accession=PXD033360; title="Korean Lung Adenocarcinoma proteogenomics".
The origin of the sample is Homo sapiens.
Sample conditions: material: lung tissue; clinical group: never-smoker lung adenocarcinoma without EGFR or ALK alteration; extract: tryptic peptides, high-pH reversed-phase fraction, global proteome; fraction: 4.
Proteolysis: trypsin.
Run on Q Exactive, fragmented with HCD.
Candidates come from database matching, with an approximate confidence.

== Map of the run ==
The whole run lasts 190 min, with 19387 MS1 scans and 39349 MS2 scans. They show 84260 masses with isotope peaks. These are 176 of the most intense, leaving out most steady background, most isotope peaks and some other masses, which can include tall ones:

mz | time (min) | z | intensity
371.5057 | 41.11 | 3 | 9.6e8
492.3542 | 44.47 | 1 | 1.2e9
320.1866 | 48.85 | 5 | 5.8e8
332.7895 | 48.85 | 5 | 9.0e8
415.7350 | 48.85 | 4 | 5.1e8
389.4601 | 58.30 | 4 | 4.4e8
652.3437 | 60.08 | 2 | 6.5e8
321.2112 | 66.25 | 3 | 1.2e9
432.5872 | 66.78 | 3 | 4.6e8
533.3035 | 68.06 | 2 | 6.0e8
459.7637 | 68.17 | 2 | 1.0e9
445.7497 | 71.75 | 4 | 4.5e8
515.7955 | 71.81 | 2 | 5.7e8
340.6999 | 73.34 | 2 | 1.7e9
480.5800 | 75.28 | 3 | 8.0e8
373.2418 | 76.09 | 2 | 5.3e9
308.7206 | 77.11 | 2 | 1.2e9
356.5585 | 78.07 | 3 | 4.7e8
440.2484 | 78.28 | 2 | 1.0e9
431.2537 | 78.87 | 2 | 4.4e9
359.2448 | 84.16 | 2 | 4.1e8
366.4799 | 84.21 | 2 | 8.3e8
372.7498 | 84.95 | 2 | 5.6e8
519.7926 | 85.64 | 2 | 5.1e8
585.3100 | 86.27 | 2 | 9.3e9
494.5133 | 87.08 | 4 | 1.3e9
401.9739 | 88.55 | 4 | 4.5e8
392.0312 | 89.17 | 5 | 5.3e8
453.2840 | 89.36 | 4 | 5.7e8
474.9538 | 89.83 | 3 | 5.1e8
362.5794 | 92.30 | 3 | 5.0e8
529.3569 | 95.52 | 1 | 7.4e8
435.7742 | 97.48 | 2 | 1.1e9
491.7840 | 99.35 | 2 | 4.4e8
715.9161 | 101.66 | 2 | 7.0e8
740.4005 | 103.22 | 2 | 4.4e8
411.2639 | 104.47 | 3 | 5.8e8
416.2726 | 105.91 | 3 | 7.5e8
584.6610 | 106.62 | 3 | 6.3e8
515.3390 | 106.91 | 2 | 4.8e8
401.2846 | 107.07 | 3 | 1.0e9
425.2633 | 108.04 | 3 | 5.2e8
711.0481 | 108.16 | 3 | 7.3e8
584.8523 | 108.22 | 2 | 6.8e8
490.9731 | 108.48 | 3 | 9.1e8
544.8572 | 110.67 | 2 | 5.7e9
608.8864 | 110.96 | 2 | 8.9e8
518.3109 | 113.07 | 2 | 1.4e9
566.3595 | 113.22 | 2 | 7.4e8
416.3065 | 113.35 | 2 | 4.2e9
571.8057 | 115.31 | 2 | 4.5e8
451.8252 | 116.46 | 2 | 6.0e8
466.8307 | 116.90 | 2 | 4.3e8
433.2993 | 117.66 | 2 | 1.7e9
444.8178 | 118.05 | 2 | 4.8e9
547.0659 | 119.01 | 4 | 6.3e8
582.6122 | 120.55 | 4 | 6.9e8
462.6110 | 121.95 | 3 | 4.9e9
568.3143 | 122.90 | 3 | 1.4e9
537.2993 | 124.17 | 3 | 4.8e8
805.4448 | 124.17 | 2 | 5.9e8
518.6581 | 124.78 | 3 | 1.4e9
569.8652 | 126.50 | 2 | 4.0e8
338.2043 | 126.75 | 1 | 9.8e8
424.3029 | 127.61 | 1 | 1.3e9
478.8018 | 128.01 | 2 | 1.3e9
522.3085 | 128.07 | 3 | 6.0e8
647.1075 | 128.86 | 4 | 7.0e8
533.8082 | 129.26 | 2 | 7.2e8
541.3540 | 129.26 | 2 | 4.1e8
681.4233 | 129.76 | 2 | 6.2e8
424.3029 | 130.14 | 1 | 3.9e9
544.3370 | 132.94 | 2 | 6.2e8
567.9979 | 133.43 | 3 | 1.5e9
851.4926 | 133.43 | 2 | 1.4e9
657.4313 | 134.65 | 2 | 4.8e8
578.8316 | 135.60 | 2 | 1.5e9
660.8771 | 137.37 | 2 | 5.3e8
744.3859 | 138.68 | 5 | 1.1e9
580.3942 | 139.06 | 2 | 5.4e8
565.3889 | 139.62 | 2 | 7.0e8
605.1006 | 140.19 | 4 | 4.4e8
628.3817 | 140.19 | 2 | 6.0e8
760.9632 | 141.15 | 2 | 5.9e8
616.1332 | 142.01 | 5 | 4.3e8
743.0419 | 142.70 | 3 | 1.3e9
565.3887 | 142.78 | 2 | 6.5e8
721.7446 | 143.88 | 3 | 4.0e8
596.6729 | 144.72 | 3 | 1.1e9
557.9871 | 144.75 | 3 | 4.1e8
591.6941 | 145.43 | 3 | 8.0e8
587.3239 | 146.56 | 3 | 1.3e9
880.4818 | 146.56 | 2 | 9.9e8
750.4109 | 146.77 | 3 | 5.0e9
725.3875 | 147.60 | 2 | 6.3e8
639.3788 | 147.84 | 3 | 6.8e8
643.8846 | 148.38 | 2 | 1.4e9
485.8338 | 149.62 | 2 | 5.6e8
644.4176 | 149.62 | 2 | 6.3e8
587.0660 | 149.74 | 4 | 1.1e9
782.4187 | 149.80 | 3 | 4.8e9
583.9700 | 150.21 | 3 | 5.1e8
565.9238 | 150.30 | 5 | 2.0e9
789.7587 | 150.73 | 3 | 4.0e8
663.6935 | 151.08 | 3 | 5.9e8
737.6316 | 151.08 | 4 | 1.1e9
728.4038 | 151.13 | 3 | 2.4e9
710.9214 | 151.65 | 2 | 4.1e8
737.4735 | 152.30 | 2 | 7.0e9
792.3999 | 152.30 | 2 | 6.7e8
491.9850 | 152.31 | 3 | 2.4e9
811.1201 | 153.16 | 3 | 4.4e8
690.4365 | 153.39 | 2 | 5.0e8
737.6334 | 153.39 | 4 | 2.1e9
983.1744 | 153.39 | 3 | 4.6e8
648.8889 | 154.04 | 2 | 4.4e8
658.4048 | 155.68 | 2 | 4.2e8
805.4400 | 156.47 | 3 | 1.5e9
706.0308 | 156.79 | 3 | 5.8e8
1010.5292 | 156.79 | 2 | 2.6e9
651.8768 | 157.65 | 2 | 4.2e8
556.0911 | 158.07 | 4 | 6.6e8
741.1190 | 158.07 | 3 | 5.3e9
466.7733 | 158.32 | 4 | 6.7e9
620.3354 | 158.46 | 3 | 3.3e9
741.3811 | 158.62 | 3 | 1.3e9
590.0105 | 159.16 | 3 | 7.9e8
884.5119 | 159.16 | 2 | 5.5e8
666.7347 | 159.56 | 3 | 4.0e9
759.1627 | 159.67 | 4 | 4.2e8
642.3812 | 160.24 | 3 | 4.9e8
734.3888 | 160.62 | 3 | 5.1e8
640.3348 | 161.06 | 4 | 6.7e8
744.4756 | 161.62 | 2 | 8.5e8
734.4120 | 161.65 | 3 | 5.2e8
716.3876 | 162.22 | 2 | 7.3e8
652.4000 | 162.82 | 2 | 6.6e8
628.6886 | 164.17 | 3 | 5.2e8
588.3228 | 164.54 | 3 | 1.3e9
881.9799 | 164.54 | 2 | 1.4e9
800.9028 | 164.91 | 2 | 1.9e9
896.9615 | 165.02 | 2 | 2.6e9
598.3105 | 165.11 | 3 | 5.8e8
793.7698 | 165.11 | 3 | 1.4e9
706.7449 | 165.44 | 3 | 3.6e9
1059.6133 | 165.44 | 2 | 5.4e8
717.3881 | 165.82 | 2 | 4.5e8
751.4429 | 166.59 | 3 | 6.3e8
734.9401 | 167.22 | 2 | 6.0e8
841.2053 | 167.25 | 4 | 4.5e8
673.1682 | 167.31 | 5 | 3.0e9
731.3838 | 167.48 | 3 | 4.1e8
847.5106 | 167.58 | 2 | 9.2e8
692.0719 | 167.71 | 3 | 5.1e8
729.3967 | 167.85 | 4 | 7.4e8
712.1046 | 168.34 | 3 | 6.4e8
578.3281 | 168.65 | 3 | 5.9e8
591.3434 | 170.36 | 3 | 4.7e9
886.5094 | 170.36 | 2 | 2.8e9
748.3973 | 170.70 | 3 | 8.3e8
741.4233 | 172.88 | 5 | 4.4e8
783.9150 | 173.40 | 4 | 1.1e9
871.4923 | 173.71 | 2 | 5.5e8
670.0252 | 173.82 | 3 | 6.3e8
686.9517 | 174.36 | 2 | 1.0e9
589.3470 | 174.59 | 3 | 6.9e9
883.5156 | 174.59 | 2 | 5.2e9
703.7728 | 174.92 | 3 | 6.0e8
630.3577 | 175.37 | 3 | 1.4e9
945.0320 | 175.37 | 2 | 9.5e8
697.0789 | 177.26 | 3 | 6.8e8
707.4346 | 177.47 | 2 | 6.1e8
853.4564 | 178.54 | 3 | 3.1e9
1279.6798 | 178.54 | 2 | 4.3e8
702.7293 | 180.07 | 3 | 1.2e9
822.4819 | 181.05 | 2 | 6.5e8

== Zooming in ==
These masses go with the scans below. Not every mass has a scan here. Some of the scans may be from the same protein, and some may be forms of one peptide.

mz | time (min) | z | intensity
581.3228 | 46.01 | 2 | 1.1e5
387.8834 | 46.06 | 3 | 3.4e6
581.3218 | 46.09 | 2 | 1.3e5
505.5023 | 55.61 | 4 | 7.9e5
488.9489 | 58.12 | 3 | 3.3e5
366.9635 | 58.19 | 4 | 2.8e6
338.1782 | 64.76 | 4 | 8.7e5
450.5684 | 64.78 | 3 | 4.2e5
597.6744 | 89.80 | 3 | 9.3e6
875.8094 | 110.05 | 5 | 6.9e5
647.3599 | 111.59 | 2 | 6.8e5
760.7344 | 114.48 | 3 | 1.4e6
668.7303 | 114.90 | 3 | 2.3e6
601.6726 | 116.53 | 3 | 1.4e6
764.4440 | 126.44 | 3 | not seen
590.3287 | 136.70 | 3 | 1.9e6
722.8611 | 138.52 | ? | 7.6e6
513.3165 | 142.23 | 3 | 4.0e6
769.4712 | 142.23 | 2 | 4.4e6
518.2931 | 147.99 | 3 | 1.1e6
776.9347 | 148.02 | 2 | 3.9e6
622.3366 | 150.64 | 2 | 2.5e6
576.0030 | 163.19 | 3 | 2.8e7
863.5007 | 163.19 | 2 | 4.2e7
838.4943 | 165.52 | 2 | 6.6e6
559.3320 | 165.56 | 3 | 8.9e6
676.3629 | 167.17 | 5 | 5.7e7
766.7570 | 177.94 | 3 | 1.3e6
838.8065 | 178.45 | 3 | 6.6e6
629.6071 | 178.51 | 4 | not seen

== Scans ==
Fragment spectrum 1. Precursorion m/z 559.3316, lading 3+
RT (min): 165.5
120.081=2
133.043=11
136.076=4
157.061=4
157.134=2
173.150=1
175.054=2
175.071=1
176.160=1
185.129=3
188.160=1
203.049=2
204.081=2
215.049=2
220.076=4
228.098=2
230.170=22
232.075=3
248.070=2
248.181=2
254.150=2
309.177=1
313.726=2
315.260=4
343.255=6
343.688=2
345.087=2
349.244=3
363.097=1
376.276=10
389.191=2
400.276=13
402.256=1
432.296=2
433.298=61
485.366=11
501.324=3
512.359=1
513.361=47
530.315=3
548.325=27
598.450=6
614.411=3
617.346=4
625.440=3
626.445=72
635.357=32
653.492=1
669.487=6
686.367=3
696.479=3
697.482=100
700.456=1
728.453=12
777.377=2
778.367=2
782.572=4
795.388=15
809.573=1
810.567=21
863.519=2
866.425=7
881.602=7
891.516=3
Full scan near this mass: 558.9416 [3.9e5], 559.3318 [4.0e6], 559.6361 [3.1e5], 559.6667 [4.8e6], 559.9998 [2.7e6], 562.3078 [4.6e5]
Peaks accounted for: immonium C(cam) at 133.04, internal LA-CO at 157.13, internal LA at 185.13, internal AC(+57.02)-CO at 204.08, internal C(+57.02)S-CO at 220.08, whole tag at 230.17, internal AC(+57.02) at 232.08, internal C(+57.02)S at 248.07, y4-H2O++ at 309.18, a1 at 315.26, b1 at 343.26, internal C(+57.02)SD-H2O at 345.09, internal C(+57.02)SD at 363.10, y1 at 376.28, y5-H2O++ at 389.19, b2 at 400.28, y2 at 433.30, a3 at 485.37, b3 at 513.36, y3-H2O at 530.32, y3 at 548.33, a4 at 598.45, y4-H2O at 617.35, b4 at 626.45, y4 at 635.36, a5 at 669.49, b5 at 697.48, y5-H2O at 777.38, y5-NH3 at 778.37, a6 at 782.57, y5 at 795.39, b6 at 810.57, y6 at 866.43, b7 at 881.60
Top hit: (+229.16)-LGLLALAC(+57.02)SDGK(+229.16) (almost certain)
From: General transcription factor 3C polypeptide 2 (GTF3C2, Q8WUA4)

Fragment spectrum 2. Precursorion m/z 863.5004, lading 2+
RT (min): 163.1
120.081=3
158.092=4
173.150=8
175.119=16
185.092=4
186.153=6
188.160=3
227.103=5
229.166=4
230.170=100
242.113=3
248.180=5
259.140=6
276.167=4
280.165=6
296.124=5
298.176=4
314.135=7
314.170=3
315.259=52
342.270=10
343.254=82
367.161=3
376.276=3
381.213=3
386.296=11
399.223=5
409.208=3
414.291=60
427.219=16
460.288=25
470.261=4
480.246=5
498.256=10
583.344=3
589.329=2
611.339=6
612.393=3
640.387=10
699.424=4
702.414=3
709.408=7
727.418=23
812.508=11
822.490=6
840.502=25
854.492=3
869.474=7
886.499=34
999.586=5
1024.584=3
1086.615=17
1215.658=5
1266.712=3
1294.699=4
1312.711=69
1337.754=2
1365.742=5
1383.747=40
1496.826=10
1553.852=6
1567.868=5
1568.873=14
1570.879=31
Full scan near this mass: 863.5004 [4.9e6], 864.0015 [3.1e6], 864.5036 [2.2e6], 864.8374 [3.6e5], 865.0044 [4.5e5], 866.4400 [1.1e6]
Peaks accounted for: y1-NH3 at 158.09, y1 at 175.12, internal PS at 185.09, internal PE at 227.10, whole tag at 230.17, y2-NH3 at 259.14, y2 at 276.17, internal SIP-H2O at 280.17, internal PES-H2O at 296.12, internal SIP at 298.18, internal PES at 314.14, internal LEA at 314.17, a1 at 315.26, b1 at 343.25, a2 at 386.30, b2 at 414.29, internal PESI at 427.22, y4 at 460.29, internal PSLEA at 498.26, y5 at 589.33, internal PSLEAL at 611.34, a4 at 612.39, b4 at 640.39, a5 at 699.42, y6 at 702.41, b5-H2O at 709.41, b5 at 727.42, a6 at 812.51, b6-H2O at 822.49, b6 at 840.50, p-H2O++ at 854.49, y8-NH3 at 869.47, y8 at 886.50, y9 at 999.59, b8 at 1024.58, y10 at 1086.62, y11 at 1215.66, b10 at 1266.71, y12-H2O at 1294.70, y12 at 1312.71, b11 at 1337.75, y13-H2O at 1365.74, y13 at 1383.75
Top hit: (+229.16)-IAPESIPSLEALTR (almost certain)
From: Surfactant protein C (SFTPC, P11686)

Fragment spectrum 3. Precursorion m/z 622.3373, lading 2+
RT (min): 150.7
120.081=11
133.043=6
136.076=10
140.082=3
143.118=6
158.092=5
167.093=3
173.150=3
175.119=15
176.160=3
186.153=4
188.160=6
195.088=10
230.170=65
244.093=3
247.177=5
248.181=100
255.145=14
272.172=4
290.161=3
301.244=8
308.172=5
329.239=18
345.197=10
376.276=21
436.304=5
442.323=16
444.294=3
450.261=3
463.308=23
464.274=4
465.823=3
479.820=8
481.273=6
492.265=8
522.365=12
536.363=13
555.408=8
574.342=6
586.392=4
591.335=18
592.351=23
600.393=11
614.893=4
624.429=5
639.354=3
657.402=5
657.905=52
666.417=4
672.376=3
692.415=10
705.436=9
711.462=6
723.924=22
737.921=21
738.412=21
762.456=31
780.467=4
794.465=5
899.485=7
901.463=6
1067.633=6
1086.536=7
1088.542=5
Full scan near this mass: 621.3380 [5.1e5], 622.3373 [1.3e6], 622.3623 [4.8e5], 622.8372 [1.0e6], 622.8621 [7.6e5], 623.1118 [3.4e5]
Peaks accounted for: immonium F at 120.08, immonium Y at 136.08, y1-NH3 at 158.09, y1 at 175.12, whole tag at 230.17, y2-NH3 at 255.15, y2 at 272.17, b1 at 345.20, a2 at 464.27, b2 at 492.27, b3 at 591.34, y7 at 899.49, b5 at 901.46
Top hit: (+229.16)-DFVFYAPR (highly likely)
From: Moesin (MSN, P26038) (or a close relative)

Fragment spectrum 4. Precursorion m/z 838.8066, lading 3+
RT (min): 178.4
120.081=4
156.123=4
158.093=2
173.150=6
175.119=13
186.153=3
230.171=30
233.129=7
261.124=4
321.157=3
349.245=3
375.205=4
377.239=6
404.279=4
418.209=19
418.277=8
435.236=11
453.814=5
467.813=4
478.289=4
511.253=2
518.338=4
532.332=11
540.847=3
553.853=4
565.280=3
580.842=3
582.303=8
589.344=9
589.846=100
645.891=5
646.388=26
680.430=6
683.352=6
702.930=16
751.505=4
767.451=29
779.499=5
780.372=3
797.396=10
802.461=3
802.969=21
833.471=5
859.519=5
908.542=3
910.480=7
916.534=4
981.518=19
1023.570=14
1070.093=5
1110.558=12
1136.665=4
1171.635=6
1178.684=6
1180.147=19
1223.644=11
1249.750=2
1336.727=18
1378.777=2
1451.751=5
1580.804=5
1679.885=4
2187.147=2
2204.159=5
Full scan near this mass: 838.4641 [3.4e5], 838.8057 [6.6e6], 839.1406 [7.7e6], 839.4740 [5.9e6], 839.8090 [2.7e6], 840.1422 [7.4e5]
Peaks accounted for: immonium F at 120.08, y1-NH3 at 158.09, y1 at 175.12, whole tag at 230.17, internal PY-CO at 233.13, internal PY at 261.12, y2-NH3 at 321.16, a1 at 349.25, b1 at 377.24, y3-NH3 at 418.21, b3++ at 418.28, y3 at 435.24, b4++ at 467.81, b2 at 478.29, b5++ at 532.33, y4-NH3 at 565.28, b6-H2O++ at 580.84, y4 at 582.30, b6++ at 589.85, b7++ at 646.39, y5 at 683.35, b8++ at 702.93, b9++ at 767.45, y6-NH3 at 780.37, y6 at 797.40, b10++ at 802.97, b11++ at 859.52, y7 at 910.48, b12++ at 916.53, y8 at 981.52, y9 at 1110.56, b6 at 1178.68, y10 at 1223.64, y11 at 1336.73, y12 at 1451.75, y13 at 1580.80
Top hit: (+229.16)-FTK(+229.16)VEDIIEAINTFPYR (almost certain)
From: Collagen alpha-1(XII) chain (COL12A1, Q99715)

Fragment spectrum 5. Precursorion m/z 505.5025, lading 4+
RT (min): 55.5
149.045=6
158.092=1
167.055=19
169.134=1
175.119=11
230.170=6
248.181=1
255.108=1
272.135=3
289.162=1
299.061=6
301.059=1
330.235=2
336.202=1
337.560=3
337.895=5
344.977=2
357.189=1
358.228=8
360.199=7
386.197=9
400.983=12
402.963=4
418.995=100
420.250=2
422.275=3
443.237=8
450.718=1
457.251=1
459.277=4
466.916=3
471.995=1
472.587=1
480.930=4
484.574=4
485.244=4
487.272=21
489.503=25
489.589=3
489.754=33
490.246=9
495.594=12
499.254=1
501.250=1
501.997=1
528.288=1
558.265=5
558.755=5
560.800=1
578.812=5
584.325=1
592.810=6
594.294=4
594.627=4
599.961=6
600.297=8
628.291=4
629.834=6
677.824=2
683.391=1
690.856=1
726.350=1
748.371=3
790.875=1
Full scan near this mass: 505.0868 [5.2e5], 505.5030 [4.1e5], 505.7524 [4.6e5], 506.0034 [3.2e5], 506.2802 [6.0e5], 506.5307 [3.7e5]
Peaks accounted for: y1-NH3 at 158.09, y1 at 175.12, whole tag at 230.17, y2-NH3 at 272.14, y2 at 289.16, a1 at 330.24, b1 at 358.23, y3 at 360.20, b5++ at 420.25, y4-CH4SO at 443.24, a2 at 459.28, b2 at 487.27, p-CH4SO++++ at 489.50, p-CH4SO++++ 13C at 489.75, p-NH3++++ at 501.25, b7++ at 528.29, y5-CH4SO at 558.27, b3 at 584.33, b8++ at 592.81, b4 at 683.39, b10-NH3++ at 690.86, b11-NH3++ at 748.37
Top hit: (+229.16)-QEPVRSEEGRDM(+15.99)ANR (almost certain)
From: Rho-related GTP-binding protein RhoC (RHOC, P08134)

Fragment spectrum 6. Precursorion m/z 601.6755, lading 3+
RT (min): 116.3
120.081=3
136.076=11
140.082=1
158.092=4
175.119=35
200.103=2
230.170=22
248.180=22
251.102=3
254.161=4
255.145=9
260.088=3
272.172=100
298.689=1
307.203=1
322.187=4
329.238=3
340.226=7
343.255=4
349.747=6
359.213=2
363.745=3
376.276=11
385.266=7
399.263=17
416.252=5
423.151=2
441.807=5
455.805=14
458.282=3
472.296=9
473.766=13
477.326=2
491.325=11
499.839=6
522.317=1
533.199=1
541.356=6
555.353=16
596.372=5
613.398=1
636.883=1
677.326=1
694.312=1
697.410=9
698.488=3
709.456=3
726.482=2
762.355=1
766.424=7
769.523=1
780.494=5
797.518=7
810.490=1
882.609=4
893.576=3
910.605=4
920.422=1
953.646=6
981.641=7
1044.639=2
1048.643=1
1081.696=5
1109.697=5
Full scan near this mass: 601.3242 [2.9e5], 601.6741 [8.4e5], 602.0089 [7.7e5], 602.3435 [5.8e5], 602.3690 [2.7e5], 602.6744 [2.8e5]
Peaks accounted for: immonium Y at 136.08, y1-NH3 at 158.09, y1 at 175.12, internal AQ at 200.10, whole tag at 230.17, internal YS at 251.10, y2-H2O at 254.16, y2-NH3 at 255.15, internal SGD at 260.09, y2 at 272.17, b3-NH3++ at 298.69, b3++ at 307.20, b4++ at 363.75, b5++ at 399.26, internal YSGD at 423.15, b6++ at 455.81, b7++ at 491.33, b8++ at 555.35, b3-NH3 at 596.37, b3 at 613.40, b9++ at 636.88, y6 at 694.31, a4 at 698.49, b4-NH3 at 709.46, b4 at 726.48, b12++ at 766.42, a5 at 769.52, b5-NH3 at 780.49, b5 at 797.52, a6 at 882.61, b6-NH3 at 893.58, b6 at 910.61, a7 at 953.65, b7 at 981.64, b8 at 1109.70
Top hit: (+229.16)-RVQIALAQYSGDPR (almost certain)
From: Collagen alpha-1(XII) chain (COL12A1, Q99715)

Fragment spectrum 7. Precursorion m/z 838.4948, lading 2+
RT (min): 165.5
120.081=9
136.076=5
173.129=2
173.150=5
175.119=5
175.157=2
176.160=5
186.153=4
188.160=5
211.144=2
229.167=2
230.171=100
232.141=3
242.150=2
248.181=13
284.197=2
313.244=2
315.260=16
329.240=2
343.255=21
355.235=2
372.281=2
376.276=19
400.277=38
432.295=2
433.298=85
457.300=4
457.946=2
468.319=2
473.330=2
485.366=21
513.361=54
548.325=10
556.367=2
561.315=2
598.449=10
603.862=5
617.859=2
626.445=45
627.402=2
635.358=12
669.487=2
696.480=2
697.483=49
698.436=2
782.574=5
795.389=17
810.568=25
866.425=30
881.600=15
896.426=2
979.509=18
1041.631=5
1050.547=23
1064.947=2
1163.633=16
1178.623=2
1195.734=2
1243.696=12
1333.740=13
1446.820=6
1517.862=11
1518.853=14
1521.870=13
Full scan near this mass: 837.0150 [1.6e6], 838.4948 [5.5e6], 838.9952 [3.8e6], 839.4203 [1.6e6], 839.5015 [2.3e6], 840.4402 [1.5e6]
Same neutral mass as scan 1, at another charge and at about the same time. Recurring here: that scan's b6, b7, y1, y2, y3, y4, y5 and y6.
Peaks accounted for: whole tag at 230.17, internal GLL at 284.20, a1 at 315.26, b1 at 343.26, internal GLLA at 355.24, a2 at 372.28, y1 at 376.28, b2 at 400.28, y2 at 433.30, a3 at 485.37, b3 at 513.36, y3 at 548.33, a4 at 598.45, b4 at 626.45, y4 at 635.36, a5 at 669.49, b5 at 697.48, a6 at 782.57, y5 at 795.39, b6 at 810.57, y6 at 866.43, b7 at 881.60, y7 at 979.51, b8 at 1041.63, y8 at 1050.55, y9 at 1163.63, b10 at 1243.70, y11 at 1333.74
Top hit: (+229.16)-LGLLALAC(+57.02)SDGK(+229.16) (almost certain)
From: General transcription factor 3C polypeptide 2 (GTF3C2, Q8WUA4)

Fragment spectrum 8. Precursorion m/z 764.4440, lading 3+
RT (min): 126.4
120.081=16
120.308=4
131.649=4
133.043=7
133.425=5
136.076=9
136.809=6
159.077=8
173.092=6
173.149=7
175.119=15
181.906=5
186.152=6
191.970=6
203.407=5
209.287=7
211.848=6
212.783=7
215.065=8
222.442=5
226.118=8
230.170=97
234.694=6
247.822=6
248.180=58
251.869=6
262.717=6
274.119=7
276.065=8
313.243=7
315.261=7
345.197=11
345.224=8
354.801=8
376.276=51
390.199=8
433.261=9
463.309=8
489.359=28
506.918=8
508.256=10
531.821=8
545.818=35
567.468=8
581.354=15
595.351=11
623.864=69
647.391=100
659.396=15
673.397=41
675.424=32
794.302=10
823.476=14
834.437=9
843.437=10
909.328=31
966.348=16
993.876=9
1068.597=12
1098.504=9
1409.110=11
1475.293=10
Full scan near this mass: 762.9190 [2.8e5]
Peaks accounted for: immonium Y at 136.08, whole tag at 230.17, b1 at 345.20, y1 at 376.28, b3++ at 433.26, y2 at 463.31, b2 at 508.26, b5++ at 545.82, b6++ at 595.35, b7++ at 623.86, y4 at 647.39, b8++ at 673.40
Top hit: (+229.16)-DYK(+229.16)PQVGVIADPSSK(+229.16) (highly likely)
From: Collagen alpha-1(XII) chain (COL12A1, Q99715)

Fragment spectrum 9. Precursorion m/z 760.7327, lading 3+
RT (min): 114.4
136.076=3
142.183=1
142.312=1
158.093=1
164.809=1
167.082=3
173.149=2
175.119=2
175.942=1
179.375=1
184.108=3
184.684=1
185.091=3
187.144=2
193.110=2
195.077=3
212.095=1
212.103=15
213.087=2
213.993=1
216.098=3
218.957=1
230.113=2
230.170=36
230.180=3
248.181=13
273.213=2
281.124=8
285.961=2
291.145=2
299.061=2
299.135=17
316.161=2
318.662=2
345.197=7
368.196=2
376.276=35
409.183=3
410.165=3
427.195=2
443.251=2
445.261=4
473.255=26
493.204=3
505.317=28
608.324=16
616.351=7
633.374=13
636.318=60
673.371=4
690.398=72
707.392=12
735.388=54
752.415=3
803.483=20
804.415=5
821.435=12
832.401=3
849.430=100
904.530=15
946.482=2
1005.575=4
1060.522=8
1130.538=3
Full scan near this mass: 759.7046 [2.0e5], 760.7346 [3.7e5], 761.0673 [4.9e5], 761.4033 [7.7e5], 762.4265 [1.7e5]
Peaks accounted for: immonium Y at 136.08, internal NP-CO at 184.11, internal NP at 212.10, internal SQ at 216.10, internal QT at 230.11, whole tag at 230.17, internal PNS-H2O at 281.12, internal PNS at 299.14, b1 at 345.20, y1 at 376.28, internal PNSQ at 427.20, a2 at 445.26, b2 at 473.26, y2 at 505.32, a3 at 608.32, y3-NH3 at 616.35, y3 at 633.37, b3 at 636.32, y4-NH3 at 673.37, y4 at 690.40, a4 at 707.39, b4 at 735.39, y5 at 803.48, a5 at 821.44, b5-NH3 at 832.40, b5 at 849.43, y6 at 904.53, b6 at 946.48, y7 at 1005.58, b7 at 1060.52, b8-NH3 at 1130.54
Top hit: (+229.16)-DQYVNPNSQTTLGQEK(+229.16) (almost certain)
From: Brefeldin A-inhibited guanine nucleotide-exchange protein 1 (ARFGEF1, Q9Y6D6)

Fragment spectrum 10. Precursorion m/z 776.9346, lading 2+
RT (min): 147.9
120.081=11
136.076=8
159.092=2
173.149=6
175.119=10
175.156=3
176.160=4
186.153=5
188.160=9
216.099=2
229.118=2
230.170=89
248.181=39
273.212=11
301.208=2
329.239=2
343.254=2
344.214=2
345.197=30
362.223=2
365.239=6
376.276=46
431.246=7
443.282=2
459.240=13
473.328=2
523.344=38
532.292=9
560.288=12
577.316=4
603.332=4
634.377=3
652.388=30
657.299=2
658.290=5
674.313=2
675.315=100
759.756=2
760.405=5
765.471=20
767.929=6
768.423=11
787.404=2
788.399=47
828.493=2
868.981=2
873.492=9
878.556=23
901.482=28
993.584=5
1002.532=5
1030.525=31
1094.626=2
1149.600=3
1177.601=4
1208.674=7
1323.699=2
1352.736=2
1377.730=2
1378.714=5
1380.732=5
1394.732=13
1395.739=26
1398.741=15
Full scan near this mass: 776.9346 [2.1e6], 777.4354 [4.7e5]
Peaks accounted for: immonium F at 120.08, internal NT at 216.10, internal DL at 229.12, whole tag at 230.17, b1 at 345.20, y1 at 376.28, a2 at 431.25, b2 at 459.24, y2 at 523.34, a3 at 532.29, b3 at 560.29, y3-H2O at 634.38, y3 at 652.39, b4-H2O at 657.30, b4-NH3 at 658.29, b4 at 675.32, a5 at 760.41, y4 at 765.47, p-H2O++ at 767.93, p-NH3++ at 768.42, b5 at 788.40, a6 at 873.49, y5 at 878.56, b6 at 901.48, y6 at 993.58, a7 at 1002.53, b7 at 1030.53, y7 at 1094.63, a8 at 1149.60, b8 at 1177.60, y8 at 1208.67
Top hit: (+229.16)-DNTDLIEFK(+229.16) (almost certain)
From: Arylamine N-acetyltransferase 1 (NAT1, P18440)

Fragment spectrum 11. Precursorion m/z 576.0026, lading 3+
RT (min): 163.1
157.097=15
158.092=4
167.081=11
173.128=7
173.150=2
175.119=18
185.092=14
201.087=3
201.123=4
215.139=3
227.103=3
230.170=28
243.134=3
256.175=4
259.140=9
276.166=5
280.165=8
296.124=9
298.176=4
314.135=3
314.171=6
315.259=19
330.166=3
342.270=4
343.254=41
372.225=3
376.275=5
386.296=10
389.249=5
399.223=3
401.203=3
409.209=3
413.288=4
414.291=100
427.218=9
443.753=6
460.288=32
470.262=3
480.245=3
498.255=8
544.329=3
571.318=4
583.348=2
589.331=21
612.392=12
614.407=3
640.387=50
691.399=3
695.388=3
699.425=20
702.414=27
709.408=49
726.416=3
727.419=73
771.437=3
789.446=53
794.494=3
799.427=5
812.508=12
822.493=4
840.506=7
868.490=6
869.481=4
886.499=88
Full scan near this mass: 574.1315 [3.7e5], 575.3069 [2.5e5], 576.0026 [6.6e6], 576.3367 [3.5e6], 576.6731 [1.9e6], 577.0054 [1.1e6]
Same neutral mass as scan 2, in a different charge state and at about the same time. Shared peaks include scan 2's b5, b6, y1, y2, y4, y5, y6 and y8.
Peaks accounted for: internal PS-CO at 157.10, y1-NH3 at 158.09, internal PS-H2O at 167.08, internal SI-CO at 173.13, y1 at 175.12, internal PS at 185.09, internal EA at 201.09, internal SI at 201.12, internal LT at 215.14, internal PE at 227.10, whole tag at 230.17, internal LE at 243.13, y2-NH3 at 259.14, y2 at 276.17, internal SIP-H2O at 280.17, internal PES-H2O at 296.12, internal SIP at 298.18, internal PES at 314.14, internal LEA at 314.17, a1 at 315.26, internal ESI at 330.17, b1 at 343.25, y3-NH3 at 372.23, a2 at 386.30, y3 at 389.25, internal SLEA at 401.20, b2 at 414.29, internal PESI at 427.22, y8++ at 443.75, y4 at 460.29, internal PSLEA at 498.26, y5-H2O at 571.32, y5 at 589.33, a4 at 612.39, b4 at 640.39, a5 at 699.43, y6 at 702.41, b5-H2O at 709.41, b5 at 727.42, y7-H2O at 771.44, y7 at 789.45, a6 at 812.51, b6-H2O at 822.49, b6 at 840.51, y8-H2O at 868.49, y8-NH3 at 869.48, y8 at 886.50
Top hit: (+229.16)-IAPESIPSLEALTR (almost certain)
From: Surfactant protein C (SFTPC, P11686)

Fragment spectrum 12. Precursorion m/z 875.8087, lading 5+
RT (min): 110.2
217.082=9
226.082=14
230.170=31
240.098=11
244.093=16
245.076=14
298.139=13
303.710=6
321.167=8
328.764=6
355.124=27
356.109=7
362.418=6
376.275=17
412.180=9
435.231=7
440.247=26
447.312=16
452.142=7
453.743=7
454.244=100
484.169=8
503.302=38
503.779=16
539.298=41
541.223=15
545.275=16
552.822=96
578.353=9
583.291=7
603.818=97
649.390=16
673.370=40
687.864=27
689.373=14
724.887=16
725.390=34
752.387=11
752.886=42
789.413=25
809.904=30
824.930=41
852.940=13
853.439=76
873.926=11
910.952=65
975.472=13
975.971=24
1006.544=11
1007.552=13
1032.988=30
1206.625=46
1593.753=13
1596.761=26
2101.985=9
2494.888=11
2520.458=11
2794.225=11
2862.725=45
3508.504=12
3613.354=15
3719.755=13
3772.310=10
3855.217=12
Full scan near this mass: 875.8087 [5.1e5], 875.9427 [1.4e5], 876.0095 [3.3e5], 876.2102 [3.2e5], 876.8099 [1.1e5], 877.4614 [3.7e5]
Peaks accounted for: whole tag at 230.17, internal N(+0.98)GA at 244.09, internal AEP at 298.14, y1 at 376.28, internal PAEN at 412.18, internal TPHV at 435.23, y2 at 447.31, internal PAENE at 541.22, y8++ at 552.82, y3 at 578.35, y4 at 649.39, b5-CH4SO at 673.37, y11++ at 689.37, y12++ at 724.89, y13++ at 789.41, y14++ at 824.93, y15++ at 853.44, y16++ at 910.95, y17++ at 975.47, y17++ 13C at 975.97, b8-CH4SO at 1006.54, b8-CH4SO 13C at 1007.55, y18++ at 1032.99, b10-CH4SO at 1206.63
Top hit: (+229.16)-TAM(+15.99)STPHVAEPAENEQDEQDEN(+0.98)GAEASADLRADAMAK(+229.16) (more likely than not)
From: Moesin (MSN, P26038), if the peptide is right

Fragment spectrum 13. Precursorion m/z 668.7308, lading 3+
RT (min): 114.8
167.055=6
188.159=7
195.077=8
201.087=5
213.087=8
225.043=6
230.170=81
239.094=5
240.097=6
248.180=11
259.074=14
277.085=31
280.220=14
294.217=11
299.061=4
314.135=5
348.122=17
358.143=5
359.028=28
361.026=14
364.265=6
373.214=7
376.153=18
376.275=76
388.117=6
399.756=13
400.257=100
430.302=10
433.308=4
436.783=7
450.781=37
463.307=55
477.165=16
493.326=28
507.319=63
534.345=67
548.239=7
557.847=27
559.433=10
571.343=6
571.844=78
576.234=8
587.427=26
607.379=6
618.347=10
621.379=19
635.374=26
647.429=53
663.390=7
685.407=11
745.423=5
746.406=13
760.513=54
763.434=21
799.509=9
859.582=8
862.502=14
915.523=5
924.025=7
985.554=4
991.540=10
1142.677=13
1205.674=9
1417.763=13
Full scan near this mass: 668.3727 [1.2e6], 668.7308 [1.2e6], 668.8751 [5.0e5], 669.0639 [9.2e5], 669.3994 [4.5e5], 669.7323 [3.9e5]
Peaks accounted for: internal PD at 213.09, whole tag at 230.17, b1++ at 294.22, internal PDT at 314.14, y1 at 376.28, b3++ at 400.26, b4++ at 450.78, y2 at 507.32, a1 at 559.43, b6++ at 571.84, b1 at 587.43, y3-NH3 at 618.35, b7++ at 621.38, y3 at 635.37, b8++ at 685.41, y4-H2O at 745.42, y4-NH3 at 746.41, y4 at 763.43, b3 at 799.51, y5 at 862.50, y6 at 991.54, b6 at 1142.68, y8 at 1205.67, y10 at 1417.76
Top hit: (+229.16)-K(+229.16)PDTIEVQQMK(+229.16) (almost certain)
From: Moesin (MSN, P26038) (or a close relative)

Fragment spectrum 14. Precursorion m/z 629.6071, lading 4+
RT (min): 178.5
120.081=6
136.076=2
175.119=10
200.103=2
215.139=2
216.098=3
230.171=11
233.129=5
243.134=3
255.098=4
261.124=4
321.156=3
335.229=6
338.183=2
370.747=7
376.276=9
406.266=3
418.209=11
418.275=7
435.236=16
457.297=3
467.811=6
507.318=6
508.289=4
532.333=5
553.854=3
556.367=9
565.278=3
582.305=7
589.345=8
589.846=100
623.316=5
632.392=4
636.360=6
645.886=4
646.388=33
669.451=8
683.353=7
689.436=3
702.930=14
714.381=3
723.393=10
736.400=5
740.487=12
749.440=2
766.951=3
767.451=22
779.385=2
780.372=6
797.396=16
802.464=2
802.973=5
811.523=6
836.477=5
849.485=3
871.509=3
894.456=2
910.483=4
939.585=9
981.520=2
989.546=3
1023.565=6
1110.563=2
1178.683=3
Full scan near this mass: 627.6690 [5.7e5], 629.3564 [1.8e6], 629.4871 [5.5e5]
Peaks accounted for: immonium F at 120.08, immonium Y at 136.08, y1 at 175.12, internal IE-CO at 215.14, internal NT at 216.10, whole tag at 230.17, internal PY-CO at 233.13, internal IE at 243.13, internal PY at 261.12, y2-NH3 at 321.16, y2 at 338.18, y3-NH3 at 418.21, b3++ at 418.28, y3 at 435.24, b4++ at 467.81, b5++ at 532.33, y4-NH3 at 565.28, y4 at 582.31, b6++ at 589.85, b7++ at 646.39, y5 at 683.35, b8++ at 702.93, b9++ at 767.45, y6-H2O at 779.39, y6-NH3 at 780.37, y6 at 797.40, b10++ at 802.97, y7 at 910.48, y8 at 981.52, y9 at 1110.56, b6 at 1178.68
Top hit: (+229.16)-FTK(+229.16)VEDIIEAINTFPYR selected as M+1 (almost certain)
From: Collagen alpha-1(XII) chain (COL12A1, Q99715)

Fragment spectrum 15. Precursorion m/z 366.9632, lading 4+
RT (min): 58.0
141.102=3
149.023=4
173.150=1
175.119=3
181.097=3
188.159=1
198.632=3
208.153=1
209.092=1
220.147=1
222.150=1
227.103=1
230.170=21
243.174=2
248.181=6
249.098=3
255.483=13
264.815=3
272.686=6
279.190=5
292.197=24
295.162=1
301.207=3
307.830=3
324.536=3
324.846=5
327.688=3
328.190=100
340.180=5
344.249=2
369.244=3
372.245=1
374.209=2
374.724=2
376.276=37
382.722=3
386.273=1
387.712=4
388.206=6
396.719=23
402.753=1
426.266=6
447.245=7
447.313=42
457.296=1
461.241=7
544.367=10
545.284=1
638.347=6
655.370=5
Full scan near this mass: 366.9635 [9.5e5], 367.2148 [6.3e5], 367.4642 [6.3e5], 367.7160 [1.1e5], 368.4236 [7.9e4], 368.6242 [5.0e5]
Peaks accounted for: b2++ at 222.15, internal Q(+0.98)P at 227.10, whole tag at 230.17, b5+++ at 264.82, y3++ at 272.69, b6+++ at 307.83, b4++ at 328.19, b7+++ at 340.18, y1 at 376.28, b1 at 386.27, b5-H2O++ at 387.71, b5-NH3++ at 388.21, b5++ at 396.72, b2-NH3 at 426.27, y2 at 447.31, b6++ at 461.24, y3 at 544.37, b8++ at 545.28, b4-NH3 at 638.35, b4 at 655.37
Top hit: (+229.16)-RGPDHQ(+0.98)PAK(+229.16) (almost certain)
From: Zinc finger CCCH-type antiviral protein 1 (ZC3HAV1, Q7Z2W4)

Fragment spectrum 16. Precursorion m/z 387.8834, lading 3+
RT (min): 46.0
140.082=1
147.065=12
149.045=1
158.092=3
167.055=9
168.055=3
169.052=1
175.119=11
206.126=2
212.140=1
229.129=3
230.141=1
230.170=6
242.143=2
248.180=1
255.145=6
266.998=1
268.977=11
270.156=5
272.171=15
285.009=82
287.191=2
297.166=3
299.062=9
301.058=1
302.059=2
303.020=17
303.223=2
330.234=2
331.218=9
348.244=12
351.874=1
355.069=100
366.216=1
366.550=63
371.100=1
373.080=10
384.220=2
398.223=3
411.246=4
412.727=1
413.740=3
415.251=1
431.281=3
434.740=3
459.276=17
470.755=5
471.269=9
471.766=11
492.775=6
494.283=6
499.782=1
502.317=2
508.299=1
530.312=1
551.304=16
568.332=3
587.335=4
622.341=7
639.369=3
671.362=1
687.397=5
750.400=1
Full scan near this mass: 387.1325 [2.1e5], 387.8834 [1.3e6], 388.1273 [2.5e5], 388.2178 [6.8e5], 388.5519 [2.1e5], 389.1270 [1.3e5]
Peaks accounted for: y1-NH3 at 158.09, y1 at 175.12, y3-NH3++ at 206.13, whole tag at 230.17, y2-NH3 at 255.15, y2 at 272.17, a1 at 303.22, b1 at 331.22, p-CH4SO+++ at 366.55, y3-NH3 at 411.25, a2 at 431.28, b2 at 459.28, a3 at 502.32, b3 at 530.31, y5-CH4SO at 568.33, b4 at 587.34, y6-CH4SO at 639.37
Top hit: (+229.16)-TQAGM(+15.99)RPR (almost certain)
From: Collagen alpha-1(XII) chain (COL12A1, Q99715)

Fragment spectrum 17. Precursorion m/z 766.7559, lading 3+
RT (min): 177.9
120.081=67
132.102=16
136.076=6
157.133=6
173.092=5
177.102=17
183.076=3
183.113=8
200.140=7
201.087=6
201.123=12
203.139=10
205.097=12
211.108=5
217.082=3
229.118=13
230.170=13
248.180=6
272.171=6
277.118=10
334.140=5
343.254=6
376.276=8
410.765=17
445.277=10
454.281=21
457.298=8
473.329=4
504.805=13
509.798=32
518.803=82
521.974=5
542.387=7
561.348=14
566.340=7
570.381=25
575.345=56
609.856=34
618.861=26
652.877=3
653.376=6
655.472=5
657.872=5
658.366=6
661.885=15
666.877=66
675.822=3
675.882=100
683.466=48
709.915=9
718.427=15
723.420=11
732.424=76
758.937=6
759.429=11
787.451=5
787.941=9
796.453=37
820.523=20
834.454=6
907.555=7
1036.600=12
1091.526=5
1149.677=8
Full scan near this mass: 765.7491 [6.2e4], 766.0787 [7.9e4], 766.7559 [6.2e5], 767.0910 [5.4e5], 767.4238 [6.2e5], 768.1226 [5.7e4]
Peaks accounted for: immonium F at 120.08, y1 at 132.10, internal EA-CO at 173.09, internal GF-CO at 177.10, internal EA-H2O at 183.08, internal IS-H2O at 183.11, internal EA at 201.09, internal IS at 201.12, y2 at 203.14, internal GF at 205.10, internal EV-H2O at 211.11, internal SE at 217.08, internal EV at 229.12, whole tag at 230.17, internal FE at 277.12, internal GFE at 334.14, b1 at 343.25, b5++ at 410.77, b6-H2O++ at 445.28, b6++ at 454.28, b2 at 457.30, b7-H2O++ at 509.80, b7++ at 518.80, a3 at 542.39, b8-H2O++ at 566.34, b3 at 570.38, b8++ at 575.35, b9-H2O++ at 609.86, b9++ at 618.86, a4 at 655.47, b10-H2O++ at 666.88, b10++ at 675.88, b4 at 683.47, b11-H2O++ at 723.42, b11++ at 732.42, b12-H2O++ at 758.94, b12-NH3++ at 759.43, b13-H2O++ at 787.45, b13-NH3++ at 787.94, b13++ at 796.45, b5 at 820.52, b6 at 907.56, b7 at 1036.60, b8 at 1149.68
Top hit: (+229.16)-LNLIHSEISNLAGFEVEAI (almost certain)
From: Isoform 2 of Core histone macro-H2A.1 (MACROH2A1, O75367-1)

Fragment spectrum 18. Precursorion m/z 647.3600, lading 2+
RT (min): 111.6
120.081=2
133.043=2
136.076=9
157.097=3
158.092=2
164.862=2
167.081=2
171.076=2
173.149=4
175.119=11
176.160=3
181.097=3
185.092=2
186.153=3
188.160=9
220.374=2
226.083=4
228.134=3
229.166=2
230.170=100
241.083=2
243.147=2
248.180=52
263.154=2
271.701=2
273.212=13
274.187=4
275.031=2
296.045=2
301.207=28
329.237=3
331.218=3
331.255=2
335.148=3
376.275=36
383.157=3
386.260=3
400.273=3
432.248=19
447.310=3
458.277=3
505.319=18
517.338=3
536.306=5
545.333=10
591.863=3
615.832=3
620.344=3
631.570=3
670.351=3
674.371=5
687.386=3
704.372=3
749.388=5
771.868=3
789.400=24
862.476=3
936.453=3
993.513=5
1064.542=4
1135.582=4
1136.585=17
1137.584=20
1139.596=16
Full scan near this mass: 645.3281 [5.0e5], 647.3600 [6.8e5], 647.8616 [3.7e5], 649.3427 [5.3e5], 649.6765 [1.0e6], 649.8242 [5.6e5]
Peaks accounted for: whole tag at 230.17, a1 at 273.21, b1 at 301.21, y1 at 376.28, b2 at 432.25, y2 at 505.32, a3 at 517.34, b3 at 545.33, y3 at 620.34, b4 at 674.37, y4 at 749.39, b5 at 789.40, y5 at 862.48, y6 at 993.51
Top hit: (+229.16)-AMLEN(+0.98)EK(+229.16) (almost certain)
From: Moesin (MSN, P26038)

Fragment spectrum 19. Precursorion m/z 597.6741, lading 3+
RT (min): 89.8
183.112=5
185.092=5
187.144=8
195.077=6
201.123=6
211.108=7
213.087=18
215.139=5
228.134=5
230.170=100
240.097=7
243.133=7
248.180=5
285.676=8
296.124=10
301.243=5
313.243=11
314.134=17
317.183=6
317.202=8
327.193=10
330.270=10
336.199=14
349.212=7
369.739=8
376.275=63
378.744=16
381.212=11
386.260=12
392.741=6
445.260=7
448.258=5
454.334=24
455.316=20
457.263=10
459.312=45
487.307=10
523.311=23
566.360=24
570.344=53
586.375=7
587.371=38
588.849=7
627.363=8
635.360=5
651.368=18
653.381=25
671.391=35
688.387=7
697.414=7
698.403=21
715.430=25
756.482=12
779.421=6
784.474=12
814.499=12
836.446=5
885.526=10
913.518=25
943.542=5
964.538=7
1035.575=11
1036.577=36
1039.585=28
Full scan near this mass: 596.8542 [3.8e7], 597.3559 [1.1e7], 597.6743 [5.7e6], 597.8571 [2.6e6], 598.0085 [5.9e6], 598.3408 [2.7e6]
Peaks accounted for: whole tag at 230.17, b3++ at 285.68, internal PDT-H2O at 296.12, internal PDT at 314.13, b4-H2O++ at 327.19, a1 at 330.27, b4++ at 336.20, y1 at 376.28, b5++ at 392.74, b6-H2O++ at 448.26, b2 at 455.32, b6++ at 457.26, y2-CH4SO at 459.31, y2 at 523.31, b3 at 570.34, y3-CH4SO at 587.37, y3 at 651.37, b4-H2O at 653.38, b4 at 671.39, y4-CH4SO at 715.43, a5 at 756.48, y4 at 779.42, b5 at 784.47, y5-CH4SO at 814.50, a6 at 885.53, b6 at 913.52, y6-CH4SO at 943.54
Top hit: K(+229.16)PDTIEVQQM(+15.99)K(+229.16) (almost certain)
From: Moesin (MSN, P26038) (or a close relative)

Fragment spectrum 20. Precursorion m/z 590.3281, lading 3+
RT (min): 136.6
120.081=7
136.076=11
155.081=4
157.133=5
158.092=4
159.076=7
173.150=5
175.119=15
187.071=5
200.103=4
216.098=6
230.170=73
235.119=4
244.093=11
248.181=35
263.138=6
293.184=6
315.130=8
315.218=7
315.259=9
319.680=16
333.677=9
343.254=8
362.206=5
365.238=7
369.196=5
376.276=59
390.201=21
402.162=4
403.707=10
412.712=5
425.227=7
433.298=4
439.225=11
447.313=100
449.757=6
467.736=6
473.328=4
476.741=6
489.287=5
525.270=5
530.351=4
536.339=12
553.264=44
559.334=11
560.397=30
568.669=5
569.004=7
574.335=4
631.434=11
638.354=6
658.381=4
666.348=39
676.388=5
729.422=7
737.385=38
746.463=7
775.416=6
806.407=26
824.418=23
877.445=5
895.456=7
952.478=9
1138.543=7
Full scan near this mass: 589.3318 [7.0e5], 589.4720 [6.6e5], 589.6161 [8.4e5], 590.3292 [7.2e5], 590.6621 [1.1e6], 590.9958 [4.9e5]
Peaks accounted for: immonium Y at 136.08, internal AS at 159.08, internal AD at 187.07, internal AGA at 200.10, internal SAG at 216.10, whole tag at 230.17, internal GAD at 244.09, internal AGAD at 315.13, a1 at 362.21, y1 at 376.28, b1 at 390.20, y2 at 447.31, a2 at 525.27, b2 at 553.26, y3 at 560.40, y4 at 631.43, a3 at 638.35, b3 at 666.35, b4 at 737.39, y5 at 746.46, b5-H2O at 806.41, b5 at 824.42, b6-H2O at 877.45, b6 at 895.46, b7 at 952.48, b9 at 1138.54
Top hit: (+229.16)-C(+57.02)YIASAGADALAK(+229.16) (almost certain)
From: Striatin (STRN, O43815)

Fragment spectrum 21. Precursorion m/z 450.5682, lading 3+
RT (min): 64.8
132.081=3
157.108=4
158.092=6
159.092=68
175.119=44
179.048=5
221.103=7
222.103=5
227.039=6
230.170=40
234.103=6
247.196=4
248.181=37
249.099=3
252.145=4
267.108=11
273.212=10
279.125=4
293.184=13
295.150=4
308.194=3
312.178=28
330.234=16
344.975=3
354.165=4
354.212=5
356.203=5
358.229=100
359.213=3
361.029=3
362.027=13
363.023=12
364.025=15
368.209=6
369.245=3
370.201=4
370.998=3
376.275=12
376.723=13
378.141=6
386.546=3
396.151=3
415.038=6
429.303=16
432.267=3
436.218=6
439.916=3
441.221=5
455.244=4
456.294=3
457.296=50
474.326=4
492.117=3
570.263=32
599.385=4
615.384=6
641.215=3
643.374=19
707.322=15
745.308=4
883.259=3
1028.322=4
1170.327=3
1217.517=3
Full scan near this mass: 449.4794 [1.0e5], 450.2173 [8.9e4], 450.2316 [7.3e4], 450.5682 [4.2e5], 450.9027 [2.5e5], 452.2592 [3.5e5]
Peaks accounted for: y1-H2O at 157.11, y1-NH3 at 158.09, immonium W at 159.09, y1 at 175.12, whole tag at 230.17, internal HE-H2O at 249.10, internal HE at 267.11, y2-NH3 at 295.15, y2 at 312.18, a1 at 330.23, y5++ at 354.17, b1 at 358.23, internal HEE-H2O at 378.14, internal HEE at 396.15, a2 at 429.30, y3 at 441.22, b5++ at 455.24, b2 at 457.30, y4 at 570.26, a3 at 615.38, b3 at 643.37, y5 at 707.32
Top hit: (+229.16)-QVWHEEHR (almost certain)
From: Moesin (MSN, P26038)

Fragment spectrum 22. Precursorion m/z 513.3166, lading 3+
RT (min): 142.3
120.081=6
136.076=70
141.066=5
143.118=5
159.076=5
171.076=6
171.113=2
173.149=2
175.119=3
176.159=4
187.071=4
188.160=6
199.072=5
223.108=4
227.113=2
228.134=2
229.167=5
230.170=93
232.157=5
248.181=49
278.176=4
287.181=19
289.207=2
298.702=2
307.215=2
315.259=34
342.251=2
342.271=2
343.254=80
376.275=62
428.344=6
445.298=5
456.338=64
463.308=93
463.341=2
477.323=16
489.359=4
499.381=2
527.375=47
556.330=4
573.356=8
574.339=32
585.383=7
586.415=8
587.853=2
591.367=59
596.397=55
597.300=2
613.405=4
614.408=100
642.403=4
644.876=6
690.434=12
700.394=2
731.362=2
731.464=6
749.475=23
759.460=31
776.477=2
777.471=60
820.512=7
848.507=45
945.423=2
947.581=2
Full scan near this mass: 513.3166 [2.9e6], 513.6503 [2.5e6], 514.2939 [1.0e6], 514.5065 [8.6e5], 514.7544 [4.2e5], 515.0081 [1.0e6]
Peaks accounted for: immonium Y at 136.08, internal AS-H2O at 141.07, internal AV-CO at 143.12, internal AS at 159.08, internal AV at 171.11, internal VQ at 228.13, whole tag at 230.17, y2++ at 232.16, y3-H2O++ at 287.18, a1 at 315.26, b1 at 343.25, y1 at 376.28, a2 at 428.34, y2-H2O at 445.30, b2 at 456.34, y2 at 463.31, a3 at 499.38, b3 at 527.38, y3-H2O at 573.36, y3-NH3 at 574.34, a4 at 586.42, y3 at 591.37, b4-H2O at 596.40, b4 at 614.41, y4 at 690.43, a5 at 749.48, b5-H2O at 759.46, b5 at 777.47, a6 at 820.51, b6 at 848.51, b7 at 947.58
Top hit: (+229.16)-LLASYAVQSK(+229.16) (almost certain)
From: Moesin (MSN, P26038)

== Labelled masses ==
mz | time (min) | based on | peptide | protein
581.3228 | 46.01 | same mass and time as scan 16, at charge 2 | (+229.16)-TQAGM(+15.99)RPR | COL12A1
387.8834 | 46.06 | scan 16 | (+229.16)-TQAGM(+15.99)RPR | COL12A1
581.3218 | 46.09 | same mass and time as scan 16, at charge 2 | (+229.16)-TQAGM(+15.99)RPR | COL12A1
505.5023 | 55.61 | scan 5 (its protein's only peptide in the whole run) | (+229.16)-QEPVRSEEGRDM(+15.99)ANR | RHOC (rests on one peptide)
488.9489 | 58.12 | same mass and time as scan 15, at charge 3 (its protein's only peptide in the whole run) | (+229.16)-RGPDHQ(+0.98)PAK(+229.16) | ZC3HAV1 (rests on one peptide)
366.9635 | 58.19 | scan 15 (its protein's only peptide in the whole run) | (+229.16)-RGPDHQ(+0.98)PAK(+229.16) | ZC3HAV1 (rests on one peptide)
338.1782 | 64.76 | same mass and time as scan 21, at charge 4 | (+229.16)-QVWHEEHR | MSN
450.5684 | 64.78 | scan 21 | (+229.16)-QVWHEEHR | MSN
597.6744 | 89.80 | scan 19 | K(+229.16)PDTIEVQQM(+15.99)K(+229.16) | MSN (or a close relative)
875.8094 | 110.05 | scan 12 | (+229.16)-TAM(+15.99)STPHVAEPAENEQDEQDEN(+0.98)GAEASADLRADAMAK(+229.16) (uncertain) | MSN, if the peptide is right
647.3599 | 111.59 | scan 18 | (+229.16)-AMLEN(+0.98)EK(+229.16) | MSN
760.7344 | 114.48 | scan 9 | (+229.16)-DQYVNPNSQTTLGQEK(+229.16) | ARFGEF1
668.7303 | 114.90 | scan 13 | (+229.16)-K(+229.16)PDTIEVQQMK(+229.16) | MSN (or a close relative)
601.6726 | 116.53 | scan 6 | (+229.16)-RVQIALAQYSGDPR | COL12A1
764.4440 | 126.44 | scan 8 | (+229.16)-DYK(+229.16)PQVGVIADPSSK(+229.16) | COL12A1
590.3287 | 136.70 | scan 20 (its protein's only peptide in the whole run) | (+229.16)-C(+57.02)YIASAGADALAK(+229.16) | STRN (rests on one peptide)
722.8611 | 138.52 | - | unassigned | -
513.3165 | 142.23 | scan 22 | (+229.16)-LLASYAVQSK(+229.16) | MSN
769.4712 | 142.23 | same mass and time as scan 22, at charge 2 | (+229.16)-LLASYAVQSK(+229.16) | MSN
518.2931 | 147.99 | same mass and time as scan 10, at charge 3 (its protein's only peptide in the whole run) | (+229.16)-DNTDLIEFK(+229.16) | NAT1 (rests on one peptide)
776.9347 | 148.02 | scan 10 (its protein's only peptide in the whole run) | (+229.16)-DNTDLIEFK(+229.16) | NAT1 (rests on one peptide)
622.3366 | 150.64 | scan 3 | (+229.16)-DFVFYAPR | MSN (or a close relative)
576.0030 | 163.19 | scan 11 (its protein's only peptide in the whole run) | (+229.16)-IAPESIPSLEALTR | SFTPC (rests on one peptide)
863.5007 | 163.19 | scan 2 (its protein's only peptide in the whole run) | (+229.16)-IAPESIPSLEALTR | SFTPC (rests on one peptide)
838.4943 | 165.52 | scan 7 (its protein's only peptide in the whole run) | (+229.16)-LGLLALAC(+57.02)SDGK(+229.16) | GTF3C2 (rests on one peptide)
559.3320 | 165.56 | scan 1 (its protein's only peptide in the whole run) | (+229.16)-LGLLALAC(+57.02)SDGK(+229.16) | GTF3C2 (rests on one peptide)
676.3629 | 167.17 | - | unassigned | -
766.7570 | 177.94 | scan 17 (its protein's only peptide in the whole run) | (+229.16)-LNLIHSEISNLAGFEVEAI | MACROH2A1 (rests on one peptide)
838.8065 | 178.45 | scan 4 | (+229.16)-FTK(+229.16)VEDIIEAINTFPYR | COL12A1
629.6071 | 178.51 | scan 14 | (+229.16)-FTK(+229.16)VEDIIEAINTFPYR selected as M+1 | COL12A1

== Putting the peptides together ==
- Scans 3, 13, 18, 19, 21 and 22: 5 peptides of Moesin (MSN, P26038). These scans cover residues 124-133, 173-180, 266-273, 296-306 and 321-327 of its 577 residues. 2 of the peptides could also come from a close relative. Scan 12 may belong here too.
- Scans 4, 6, 8, 14 and 16: 4 peptides of Collagen alpha-1(XII) chain (COL12A1, Q99715). These scans cover residues 497-513, 1235-1248, 1292-1299 and 2603-2617 of its 3063 residues.